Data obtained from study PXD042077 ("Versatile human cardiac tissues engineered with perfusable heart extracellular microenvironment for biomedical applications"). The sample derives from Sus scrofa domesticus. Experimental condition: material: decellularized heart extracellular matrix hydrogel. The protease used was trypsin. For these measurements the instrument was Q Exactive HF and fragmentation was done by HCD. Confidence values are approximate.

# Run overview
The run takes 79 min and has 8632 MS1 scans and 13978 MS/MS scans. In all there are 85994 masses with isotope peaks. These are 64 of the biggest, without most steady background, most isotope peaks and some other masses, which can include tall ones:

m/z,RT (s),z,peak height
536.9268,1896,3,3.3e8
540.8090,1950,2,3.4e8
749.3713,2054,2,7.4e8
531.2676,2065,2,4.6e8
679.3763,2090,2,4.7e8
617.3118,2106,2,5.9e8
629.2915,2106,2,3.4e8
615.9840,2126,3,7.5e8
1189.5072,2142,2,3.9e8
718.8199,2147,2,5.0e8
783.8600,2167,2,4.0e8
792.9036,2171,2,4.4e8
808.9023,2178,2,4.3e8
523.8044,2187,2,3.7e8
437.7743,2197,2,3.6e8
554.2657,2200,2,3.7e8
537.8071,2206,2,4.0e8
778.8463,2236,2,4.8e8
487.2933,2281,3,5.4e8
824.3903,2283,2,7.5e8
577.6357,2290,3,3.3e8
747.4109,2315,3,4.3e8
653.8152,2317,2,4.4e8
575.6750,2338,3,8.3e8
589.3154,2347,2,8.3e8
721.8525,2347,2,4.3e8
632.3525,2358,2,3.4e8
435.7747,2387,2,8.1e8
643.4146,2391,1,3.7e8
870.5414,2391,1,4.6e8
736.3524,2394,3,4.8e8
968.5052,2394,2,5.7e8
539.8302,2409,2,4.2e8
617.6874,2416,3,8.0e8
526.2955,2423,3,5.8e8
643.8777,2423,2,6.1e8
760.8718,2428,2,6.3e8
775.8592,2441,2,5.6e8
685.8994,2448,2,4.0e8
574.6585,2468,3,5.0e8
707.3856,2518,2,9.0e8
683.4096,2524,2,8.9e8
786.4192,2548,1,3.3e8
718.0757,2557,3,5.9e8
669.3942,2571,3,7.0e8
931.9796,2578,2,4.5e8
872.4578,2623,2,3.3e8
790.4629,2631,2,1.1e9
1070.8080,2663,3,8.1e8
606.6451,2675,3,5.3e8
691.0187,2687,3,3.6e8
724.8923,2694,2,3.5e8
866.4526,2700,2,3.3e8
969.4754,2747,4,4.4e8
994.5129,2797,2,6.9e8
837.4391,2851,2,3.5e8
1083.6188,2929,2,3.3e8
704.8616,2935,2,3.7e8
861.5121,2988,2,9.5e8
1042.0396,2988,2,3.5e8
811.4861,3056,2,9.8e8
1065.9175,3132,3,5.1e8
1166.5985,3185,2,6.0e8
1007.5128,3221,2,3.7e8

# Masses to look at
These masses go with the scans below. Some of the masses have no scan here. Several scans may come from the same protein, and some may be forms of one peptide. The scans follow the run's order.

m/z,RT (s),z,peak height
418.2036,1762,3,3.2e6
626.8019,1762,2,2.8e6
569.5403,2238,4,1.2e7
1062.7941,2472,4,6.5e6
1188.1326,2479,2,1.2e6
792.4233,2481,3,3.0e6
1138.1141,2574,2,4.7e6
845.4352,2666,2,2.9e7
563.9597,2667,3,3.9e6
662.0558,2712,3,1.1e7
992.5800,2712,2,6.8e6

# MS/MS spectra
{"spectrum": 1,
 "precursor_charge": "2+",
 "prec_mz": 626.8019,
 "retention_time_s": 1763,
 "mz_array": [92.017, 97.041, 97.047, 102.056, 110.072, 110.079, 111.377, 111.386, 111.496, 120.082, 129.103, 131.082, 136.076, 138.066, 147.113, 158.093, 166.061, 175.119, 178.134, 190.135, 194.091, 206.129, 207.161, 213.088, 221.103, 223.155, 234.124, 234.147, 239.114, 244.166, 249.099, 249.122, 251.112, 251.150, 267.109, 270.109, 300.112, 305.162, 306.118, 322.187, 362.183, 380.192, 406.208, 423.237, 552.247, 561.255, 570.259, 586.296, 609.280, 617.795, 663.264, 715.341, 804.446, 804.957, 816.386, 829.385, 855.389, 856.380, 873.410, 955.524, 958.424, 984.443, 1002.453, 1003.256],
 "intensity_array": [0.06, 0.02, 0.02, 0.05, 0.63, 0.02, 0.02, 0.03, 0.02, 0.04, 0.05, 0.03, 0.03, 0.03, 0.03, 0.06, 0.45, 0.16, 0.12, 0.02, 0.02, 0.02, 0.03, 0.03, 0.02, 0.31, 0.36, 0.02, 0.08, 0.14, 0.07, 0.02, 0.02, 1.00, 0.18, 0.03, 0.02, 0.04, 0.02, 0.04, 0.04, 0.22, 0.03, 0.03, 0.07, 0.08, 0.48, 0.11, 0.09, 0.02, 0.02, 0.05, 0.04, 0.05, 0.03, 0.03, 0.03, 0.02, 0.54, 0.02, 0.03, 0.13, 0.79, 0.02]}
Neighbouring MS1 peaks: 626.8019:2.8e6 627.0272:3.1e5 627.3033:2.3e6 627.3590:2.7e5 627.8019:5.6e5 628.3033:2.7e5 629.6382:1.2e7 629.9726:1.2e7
Shortlist:
  LHEGTEYTFR (almost certain)
Source protein: Titin (A0A8D0P1X1)
Labelled peaks: 175.119 is y1, 322.187 is y2, 423.237 is y3, 586.296 is y4, 715.341 is y5, 816.386 is y6, 873.410 is y7, 1002.453 is y8, 570.259 is y9++, 251.150 is b2, 380.192 is b3, 158.093 is y1-NH3, 305.162 is y2-NH3, 406.208 is y3-NH3, 856.380 is y7-NH3, 984.443 is y8-H2O, 561.255 is y9-H2O++, 362.183 is b3-H2O, 223.155 is a2, 617.795 is parent-H2O++, 239.114 is internal-HE-CO, 249.099 is internal-HE-H2O, 249.122 is internal-TF, 267.109 is internal-HE, 102.056 is Imm-E, 110.072 is Imm-H, 120.082 is Imm-F, 136.076 is Imm-Y

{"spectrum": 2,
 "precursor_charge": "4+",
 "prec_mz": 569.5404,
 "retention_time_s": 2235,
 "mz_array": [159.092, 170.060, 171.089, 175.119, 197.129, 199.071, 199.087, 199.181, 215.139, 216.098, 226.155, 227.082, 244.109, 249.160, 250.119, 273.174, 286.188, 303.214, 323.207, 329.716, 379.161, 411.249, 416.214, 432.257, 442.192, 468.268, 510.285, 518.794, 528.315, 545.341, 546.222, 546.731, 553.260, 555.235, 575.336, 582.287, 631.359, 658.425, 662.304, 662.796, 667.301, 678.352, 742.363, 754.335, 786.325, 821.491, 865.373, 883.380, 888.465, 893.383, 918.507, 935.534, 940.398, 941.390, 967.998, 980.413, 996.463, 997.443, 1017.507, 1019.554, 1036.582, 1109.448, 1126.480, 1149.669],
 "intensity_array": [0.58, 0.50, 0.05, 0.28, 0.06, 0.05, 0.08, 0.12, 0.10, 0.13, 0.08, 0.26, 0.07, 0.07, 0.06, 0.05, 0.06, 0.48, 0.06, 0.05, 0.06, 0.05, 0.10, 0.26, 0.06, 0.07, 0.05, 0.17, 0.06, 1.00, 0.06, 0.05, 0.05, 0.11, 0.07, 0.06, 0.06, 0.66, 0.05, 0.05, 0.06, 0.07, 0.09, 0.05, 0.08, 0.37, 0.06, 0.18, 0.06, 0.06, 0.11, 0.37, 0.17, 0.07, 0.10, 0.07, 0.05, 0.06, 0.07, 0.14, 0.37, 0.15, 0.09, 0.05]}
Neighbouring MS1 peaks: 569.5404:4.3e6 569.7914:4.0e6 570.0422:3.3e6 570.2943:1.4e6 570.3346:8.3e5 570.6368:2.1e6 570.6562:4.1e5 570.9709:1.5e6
Shortlist:
  WGPPKDDGGSEITNYILEKR (almost certain)
Source protein: Titin (A0A8D0P1X1)
Labelled peaks: 175.119 is y1, 303.214 is y2, 432.257 is y3, 545.341 is y4, 273.174 is y4++, 658.425 is y5, 329.716 is y5++, 821.491 is y6, 411.249 is y6++, 935.534 is y7, 468.268 is y7++, 1036.582 is y8, 518.794 is y8++, 1149.669 is y9, 575.336 is y9++, 967.998 is y17++, 244.109 is b2, 997.443 is b10, 1126.480 is b11, 286.188 is y2-NH3, 528.315 is y4-NH3, 918.507 is y7-NH3, 1019.554 is y8-NH3, 510.285 is y8-NH3++, 893.383 is b9-NH3, 980.413 is b10-NH3, 1109.448 is b11-NH3, 555.235 is b11-NH3++, 662.304 is b13-NH3++, 197.129 is internal-IT-H2O, 215.139 is internal-IT, 216.098 is internal-TN, 226.155 is internal-PK, 323.207 is internal-PPK, 379.161 is internal-TNY, 553.260 is internal-PPKDD, 159.092 is Imm-W

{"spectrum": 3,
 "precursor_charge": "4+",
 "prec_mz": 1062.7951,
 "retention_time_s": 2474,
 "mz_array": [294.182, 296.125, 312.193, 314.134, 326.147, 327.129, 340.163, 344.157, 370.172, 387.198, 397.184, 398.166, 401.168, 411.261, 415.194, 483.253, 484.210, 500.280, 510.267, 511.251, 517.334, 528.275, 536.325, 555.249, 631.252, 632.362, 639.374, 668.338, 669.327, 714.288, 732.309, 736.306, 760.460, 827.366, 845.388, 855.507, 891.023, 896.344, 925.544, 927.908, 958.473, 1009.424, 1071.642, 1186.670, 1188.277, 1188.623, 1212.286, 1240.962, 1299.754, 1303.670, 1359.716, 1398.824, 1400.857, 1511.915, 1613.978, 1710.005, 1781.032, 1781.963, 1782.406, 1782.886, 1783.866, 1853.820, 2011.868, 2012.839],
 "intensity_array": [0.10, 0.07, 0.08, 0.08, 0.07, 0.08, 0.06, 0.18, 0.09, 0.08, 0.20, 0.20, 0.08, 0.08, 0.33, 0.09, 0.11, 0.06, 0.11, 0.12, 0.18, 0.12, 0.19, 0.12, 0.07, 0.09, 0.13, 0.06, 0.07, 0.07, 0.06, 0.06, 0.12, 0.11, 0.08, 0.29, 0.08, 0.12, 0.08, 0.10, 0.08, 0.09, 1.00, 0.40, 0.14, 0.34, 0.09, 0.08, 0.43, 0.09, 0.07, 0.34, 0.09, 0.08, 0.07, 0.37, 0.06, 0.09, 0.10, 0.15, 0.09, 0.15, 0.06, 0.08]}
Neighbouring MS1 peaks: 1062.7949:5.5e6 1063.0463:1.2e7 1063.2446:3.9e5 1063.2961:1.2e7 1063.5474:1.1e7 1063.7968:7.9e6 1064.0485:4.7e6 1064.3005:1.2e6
Shortlist:
  NTAGAISAPSESTETIIC(+57.02)KDEYEAPTIVLDPTIKDGLTVK (highly likely)
Source protein: Titin (A0A8D0P1X1)
Labelled peaks: 517.334 is y5, 632.362 is y6, 760.460 is y7, 1071.642 is y10, 536.325 is y10++, 1186.670 is y11, 1299.754 is y12, 1398.824 is y13, 1511.915 is y14, 1710.005 is y16, 855.507 is y16++, 1781.032 is y17, 891.023 is y17++, 1359.716 is y24++, 1188.277 is y32+++, 1240.962 is y34+++, 344.157 is b4, 415.194 is b5, 528.275 is b6, 326.147 is b4-H2O, 327.129 is b4-NH3, 397.184 is b5-H2O, 398.166 is b5-NH3, 510.267 is b6-H2O, 511.251 is b6-NH3, 668.338 is b8-H2O, 669.327 is b8-NH3, 387.198 is a5, 500.280 is a6, 294.182 is internal-PTI-H2O, 296.125 is internal-PSE-H2O, 312.193 is internal-PTI, 314.134 is internal-PSE, 401.168 is internal-PSES, 411.261 is internal-PTIV, 639.374 is internal-PTIVLD

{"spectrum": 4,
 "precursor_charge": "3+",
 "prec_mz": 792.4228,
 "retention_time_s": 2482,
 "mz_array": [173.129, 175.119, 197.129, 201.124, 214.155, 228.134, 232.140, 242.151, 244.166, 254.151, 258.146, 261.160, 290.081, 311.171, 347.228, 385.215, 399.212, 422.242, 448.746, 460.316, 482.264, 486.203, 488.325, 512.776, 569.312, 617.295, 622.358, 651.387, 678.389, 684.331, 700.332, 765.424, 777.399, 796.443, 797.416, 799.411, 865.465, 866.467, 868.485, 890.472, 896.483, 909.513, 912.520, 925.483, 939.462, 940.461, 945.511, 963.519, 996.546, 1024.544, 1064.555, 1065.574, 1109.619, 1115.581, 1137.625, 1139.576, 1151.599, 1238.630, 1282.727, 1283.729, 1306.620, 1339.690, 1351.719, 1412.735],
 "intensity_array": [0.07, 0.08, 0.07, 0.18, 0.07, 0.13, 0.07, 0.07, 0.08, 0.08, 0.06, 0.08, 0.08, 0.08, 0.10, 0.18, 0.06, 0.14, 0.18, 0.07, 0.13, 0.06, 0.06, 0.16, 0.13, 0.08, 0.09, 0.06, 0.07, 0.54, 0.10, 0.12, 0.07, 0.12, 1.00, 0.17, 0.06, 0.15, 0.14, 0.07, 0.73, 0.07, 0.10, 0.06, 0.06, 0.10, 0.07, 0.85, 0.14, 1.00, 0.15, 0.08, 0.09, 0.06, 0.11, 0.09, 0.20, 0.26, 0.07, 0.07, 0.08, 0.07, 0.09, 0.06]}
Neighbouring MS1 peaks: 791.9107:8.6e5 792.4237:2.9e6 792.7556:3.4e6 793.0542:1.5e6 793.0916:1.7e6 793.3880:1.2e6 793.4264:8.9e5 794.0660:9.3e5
Shortlist:
  DIRPSDIVQISSTPTSSMLTVK (almost certain)
Source protein: Titin (A0A8D0P1X1)
Labelled peaks: 347.228 is y3, 460.316 is y4, 678.389 is y6, 765.424 is y7, 866.467 is y8, 963.519 is y9, 1064.555 is y10, 1151.599 is y11, 1238.630 is y12, 1351.719 is y13, 385.215 is b3, 569.312 is b5, 684.331 is b6, 797.416 is b7, 399.212 is b7++, 896.483 is b8, 448.746 is b8++, 1024.544 is b9, 512.776 is b9++, 1137.625 is b10, 1412.735 is b13, 945.511 is y9-H2O, 201.124 is a2, 868.485 is a8, 996.546 is a9, 214.155 is internal-QI-CO, 228.134 is internal-VQ, 242.151 is internal-QI, 617.295 is internal-PTSSML

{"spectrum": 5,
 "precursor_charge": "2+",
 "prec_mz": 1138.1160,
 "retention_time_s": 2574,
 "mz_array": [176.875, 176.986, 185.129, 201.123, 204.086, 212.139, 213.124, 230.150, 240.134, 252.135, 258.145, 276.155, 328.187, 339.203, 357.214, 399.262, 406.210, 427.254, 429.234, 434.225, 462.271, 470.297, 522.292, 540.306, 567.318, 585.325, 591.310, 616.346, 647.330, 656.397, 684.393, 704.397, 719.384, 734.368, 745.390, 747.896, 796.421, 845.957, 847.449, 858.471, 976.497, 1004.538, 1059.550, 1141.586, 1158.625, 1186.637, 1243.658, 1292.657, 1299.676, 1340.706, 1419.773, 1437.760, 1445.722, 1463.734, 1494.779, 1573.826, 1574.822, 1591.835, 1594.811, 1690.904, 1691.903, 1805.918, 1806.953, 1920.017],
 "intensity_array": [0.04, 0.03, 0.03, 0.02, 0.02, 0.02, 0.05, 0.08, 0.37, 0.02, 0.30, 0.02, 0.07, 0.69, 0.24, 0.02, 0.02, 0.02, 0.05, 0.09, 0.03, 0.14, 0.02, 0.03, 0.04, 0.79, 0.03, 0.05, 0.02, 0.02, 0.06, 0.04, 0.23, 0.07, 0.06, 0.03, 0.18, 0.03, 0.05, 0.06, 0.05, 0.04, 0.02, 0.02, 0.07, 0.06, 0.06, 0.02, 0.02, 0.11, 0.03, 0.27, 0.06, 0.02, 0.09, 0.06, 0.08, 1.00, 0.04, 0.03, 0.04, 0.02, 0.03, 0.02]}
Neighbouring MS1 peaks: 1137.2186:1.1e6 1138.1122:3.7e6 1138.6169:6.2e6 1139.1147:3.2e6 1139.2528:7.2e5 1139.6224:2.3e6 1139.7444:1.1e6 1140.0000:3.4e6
Shortlist:
  (+57.02)-VTVLDVPGPPGPIEISNVSAEK (more likely than not)
Source protein: Titin (A0A8D0P1X1), if the peptide is right
Labelled peaks: 276.155 is y2, 434.225 is y4, 647.330 is y6, 734.368 is y7, 847.449 is y8, 976.497 is y9, 1243.658 is y12, 1340.706 is y13, 1437.760 is y14, 719.384 is y14++, 1494.779 is y15, 747.896 is y15++, 1591.835 is y16, 796.421 is y16++, 1690.904 is y17, 845.957 is y17++, 1805.918 is y18, 258.145 is b2, 357.214 is b3, 470.297 is b4, 585.325 is b5, 684.393 is b6, 1186.637 is b12, 1573.826 is y16-H2O, 240.134 is b2-H2O, 339.203 is b3-H2O, 567.318 is b5-H2O, 230.150 is a2, 656.397 is a6, 201.123 is internal-TV, 252.135 is internal-PGP, 328.187 is internal-VLD, 406.210 is internal-PGPPG, 427.254 is internal-VLDV, 429.234 is internal-TVLD, 462.271 is internal-PPGPI, 540.306 is internal-PIEIS, 591.310 is internal-PPGPIE, 1574.822 is y16-H2O isotope, 1691.903 is y17 isotope

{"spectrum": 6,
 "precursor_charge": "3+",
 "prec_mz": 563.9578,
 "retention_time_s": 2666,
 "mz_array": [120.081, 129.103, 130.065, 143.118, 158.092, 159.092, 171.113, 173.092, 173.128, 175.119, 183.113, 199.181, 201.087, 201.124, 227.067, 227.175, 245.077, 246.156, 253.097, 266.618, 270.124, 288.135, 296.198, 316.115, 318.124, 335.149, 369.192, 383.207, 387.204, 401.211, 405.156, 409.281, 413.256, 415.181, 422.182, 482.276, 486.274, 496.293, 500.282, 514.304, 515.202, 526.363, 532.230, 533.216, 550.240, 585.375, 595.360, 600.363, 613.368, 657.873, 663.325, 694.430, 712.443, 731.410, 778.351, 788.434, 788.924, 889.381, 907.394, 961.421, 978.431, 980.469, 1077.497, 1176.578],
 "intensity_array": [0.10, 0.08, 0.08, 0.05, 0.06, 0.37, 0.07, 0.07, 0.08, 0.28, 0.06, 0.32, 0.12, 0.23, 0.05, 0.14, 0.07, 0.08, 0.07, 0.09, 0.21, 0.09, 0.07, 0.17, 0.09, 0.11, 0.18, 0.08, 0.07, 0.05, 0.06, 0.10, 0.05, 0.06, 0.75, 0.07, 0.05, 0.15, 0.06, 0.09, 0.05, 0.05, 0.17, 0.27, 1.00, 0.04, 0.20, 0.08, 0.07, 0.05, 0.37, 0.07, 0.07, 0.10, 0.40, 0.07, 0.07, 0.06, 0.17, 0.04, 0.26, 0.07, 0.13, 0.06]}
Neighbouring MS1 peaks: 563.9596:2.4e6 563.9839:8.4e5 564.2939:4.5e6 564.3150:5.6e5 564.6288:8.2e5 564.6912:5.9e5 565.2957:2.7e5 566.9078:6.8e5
Shortlist:
  LLWTVVAEDIQSC(+57.02)R (almost certain)
Source protein: Titin (A0A8D0P1X1)
Labelled peaks: 175.119 is y1, 335.149 is y2, 422.182 is y3, 550.240 is y4, 663.325 is y5, 778.351 is y6, 907.394 is y7, 978.431 is y8, 1077.497 is y9, 1176.578 is y10, 227.175 is b2, 413.256 is b3, 514.304 is b4, 613.368 is b5, 712.443 is b6, 158.092 is y1-NH3, 318.124 is y2-NH3, 405.156 is y3-NH3, 532.230 is y4-H2O, 533.216 is y4-NH3, 266.618 is y4-H2O++, 889.381 is y7-H2O, 496.293 is b4-H2O, 595.360 is b5-H2O, 694.430 is b6-H2O, 199.181 is a2, 585.375 is a5, 143.118 is internal-VA-CO, 171.113 is internal-VA, 173.092 is internal-AE-CO, 173.128 is internal-TV-CO, 183.113 is internal-TV-H2O, 201.087 is internal-AE, 201.124 is internal-TV, 227.067 is internal-ED-H2O, 245.077 is internal-ED, 270.124 is internal-WT-H2O, 288.135 is internal-WT, 316.115 is internal-AED, 369.192 is internal-WTV-H2O, 387.204 is internal-WTV, 415.181 is internal-VAED, 486.274 is internal-WTVV, 159.092 is Imm-W

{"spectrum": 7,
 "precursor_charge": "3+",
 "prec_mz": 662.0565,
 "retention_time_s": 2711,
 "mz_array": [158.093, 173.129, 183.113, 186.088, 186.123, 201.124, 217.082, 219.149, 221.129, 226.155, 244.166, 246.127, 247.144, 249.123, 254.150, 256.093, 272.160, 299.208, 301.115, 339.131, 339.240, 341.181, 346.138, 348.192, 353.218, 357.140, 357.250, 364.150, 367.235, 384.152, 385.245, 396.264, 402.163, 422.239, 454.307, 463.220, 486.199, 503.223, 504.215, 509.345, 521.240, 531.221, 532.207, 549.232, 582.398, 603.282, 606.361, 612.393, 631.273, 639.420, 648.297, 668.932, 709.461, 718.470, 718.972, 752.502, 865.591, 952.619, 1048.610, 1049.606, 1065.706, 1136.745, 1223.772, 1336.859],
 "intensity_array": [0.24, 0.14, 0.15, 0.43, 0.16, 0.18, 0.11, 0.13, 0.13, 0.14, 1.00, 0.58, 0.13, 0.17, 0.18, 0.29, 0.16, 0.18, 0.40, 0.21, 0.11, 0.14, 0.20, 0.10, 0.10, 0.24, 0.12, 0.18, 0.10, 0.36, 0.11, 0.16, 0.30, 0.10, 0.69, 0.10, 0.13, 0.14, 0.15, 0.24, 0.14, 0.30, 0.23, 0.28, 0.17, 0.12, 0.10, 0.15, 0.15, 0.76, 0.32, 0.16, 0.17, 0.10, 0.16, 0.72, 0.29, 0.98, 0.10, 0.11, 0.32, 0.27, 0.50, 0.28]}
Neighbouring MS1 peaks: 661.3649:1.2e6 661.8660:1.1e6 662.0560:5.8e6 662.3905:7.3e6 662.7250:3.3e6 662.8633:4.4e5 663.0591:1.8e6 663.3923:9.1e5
Shortlist:
  (+57.02)-AGDTFVLSAISILGKPLPK (more likely than not)
Source protein: Titin (A0A8D0P1X1), if the peptide is right
Labelled peaks: 244.166 is y2, 357.250 is y3, 454.307 is y4, 582.398 is y5, 639.420 is y6, 752.502 is y7, 865.591 is y8, 952.619 is y9, 1065.706 is y10, 1136.745 is y11, 1223.772 is y12, 612.393 is y12++, 1336.859 is y13, 668.932 is y13++, 718.470 is y14++, 186.088 is b2, 301.115 is b3, 402.163 is b4, 549.232 is b5, 648.297 is b6, 226.155 is y2-H2O, 339.240 is y3-H2O, 709.461 is y14-H2O++, 384.152 is b4-H2O, 531.221 is b5-H2O, 158.093 is a2, 521.240 is a5, 173.129 is internal-LS-CO, 183.113 is internal-LS-H2O, 186.123 is internal-GK, 201.124 is internal-LS, 217.082 is internal-DT, 219.149 is internal-FV-CO, 221.129 is internal-TF-CO, 247.144 is internal-FV, 249.123 is internal-TF, 254.150 is internal-LSA-H2O, 272.160 is internal-LSA, 299.208 is internal-LGK, 346.138 is internal-DTF-H2O, 348.192 is internal-TFV, 364.150 is internal-DTF, 385.245 is internal-LSAI, 396.264 is internal-LGKP, 463.220 is internal-DTFV, 718.972 is y14++ isotope

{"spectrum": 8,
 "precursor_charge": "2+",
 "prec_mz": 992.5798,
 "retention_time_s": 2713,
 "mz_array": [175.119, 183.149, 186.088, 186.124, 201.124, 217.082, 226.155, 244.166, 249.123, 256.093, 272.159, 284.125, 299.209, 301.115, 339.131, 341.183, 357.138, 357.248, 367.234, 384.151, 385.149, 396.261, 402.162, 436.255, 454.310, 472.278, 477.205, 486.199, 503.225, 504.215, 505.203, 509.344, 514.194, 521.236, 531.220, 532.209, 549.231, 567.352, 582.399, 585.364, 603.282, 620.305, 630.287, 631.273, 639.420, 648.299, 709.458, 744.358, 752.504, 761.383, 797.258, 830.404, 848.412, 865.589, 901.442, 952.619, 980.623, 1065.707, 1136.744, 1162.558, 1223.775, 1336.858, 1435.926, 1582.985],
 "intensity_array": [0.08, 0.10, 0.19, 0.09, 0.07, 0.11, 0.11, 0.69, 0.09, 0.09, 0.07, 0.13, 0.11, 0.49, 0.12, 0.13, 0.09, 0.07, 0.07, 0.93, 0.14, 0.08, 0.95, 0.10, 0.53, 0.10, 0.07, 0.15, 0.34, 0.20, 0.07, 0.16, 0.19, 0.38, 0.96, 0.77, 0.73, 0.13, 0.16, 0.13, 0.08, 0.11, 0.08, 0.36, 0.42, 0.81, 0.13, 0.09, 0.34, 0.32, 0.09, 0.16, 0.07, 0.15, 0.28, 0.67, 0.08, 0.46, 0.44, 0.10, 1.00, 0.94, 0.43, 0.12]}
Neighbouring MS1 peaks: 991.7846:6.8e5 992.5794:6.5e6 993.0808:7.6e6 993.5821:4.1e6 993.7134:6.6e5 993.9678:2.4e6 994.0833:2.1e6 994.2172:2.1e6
Shortlist:
  (+57.02)-AGDTFVLSAISILGKPLPK (more likely than not)
Source protein: Titin (A0A8D0P1X1), if the peptide is right
Labelled peaks: 244.166 is y2, 357.248 is y3, 582.399 is y5, 639.420 is y6, 752.504 is y7, 865.589 is y8, 952.619 is y9, 1065.707 is y10, 1136.744 is y11, 1223.775 is y12, 1336.858 is y13, 1435.926 is y14, 1582.985 is y15, 186.088 is b2, 301.115 is b3, 402.162 is b4, 549.231 is b5, 648.299 is b6, 761.383 is b7, 848.412 is b8, 226.155 is y2-H2O, 709.458 is y14-H2O++, 384.151 is b4-H2O, 531.220 is b5-H2O, 630.287 is b6-H2O, 830.404 is b8-H2O, 901.442 is b9-H2O, 521.236 is a5, 620.305 is a6, 186.124 is internal-GK, 201.124 is internal-LS, 217.082 is internal-DT, 249.123 is internal-TF, 272.159 is internal-LSA, 299.209 is internal-LGK, 396.261 is internal-LGKP

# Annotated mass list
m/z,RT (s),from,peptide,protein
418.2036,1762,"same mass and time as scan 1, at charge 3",LHEGTEYTFR,Titin (A0A8D0P1X1)
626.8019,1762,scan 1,LHEGTEYTFR,Titin (A0A8D0P1X1)
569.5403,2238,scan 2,WGPPKDDGGSEITNYILEKR,Titin (A0A8D0P1X1)
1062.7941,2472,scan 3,NTAGAISAPSESTETIIC(+57.02)KDEYEAPTIVLDPTIKDGLTVK,Titin (A0A8D0P1X1)
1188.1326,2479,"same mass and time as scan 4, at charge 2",DIRPSDIVQISSTPTSSMLTVK,Titin (A0A8D0P1X1)
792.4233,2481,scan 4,DIRPSDIVQISSTPTSSMLTVK,Titin (A0A8D0P1X1)
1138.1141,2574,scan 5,(+57.02)-VTVLDVPGPPGPIEISNVSAEK (uncertain),"Titin (A0A8D0P1X1), if the peptide is right"
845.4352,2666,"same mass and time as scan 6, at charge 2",LLWTVVAEDIQSC(+57.02)R,Titin (A0A8D0P1X1)
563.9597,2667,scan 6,LLWTVVAEDIQSC(+57.02)R,Titin (A0A8D0P1X1)
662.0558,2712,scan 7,(+57.02)-AGDTFVLSAISILGKPLPK (uncertain),"Titin (A0A8D0P1X1), if the peptide is right"
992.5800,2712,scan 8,(+57.02)-AGDTFVLSAISILGKPLPK (uncertain),"Titin (A0A8D0P1X1), if the peptide is right"

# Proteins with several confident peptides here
- Scans 1, 2, 3, 4 and 6: 5 peptides of Titin (A0A8D0P1X1). These scans cover residues 13705-13724, 13748-13757, 13960-13999, 14027-14048 and 14125-14138 of its 27034 residues. Scans 5, 7 and 8 may belong here too.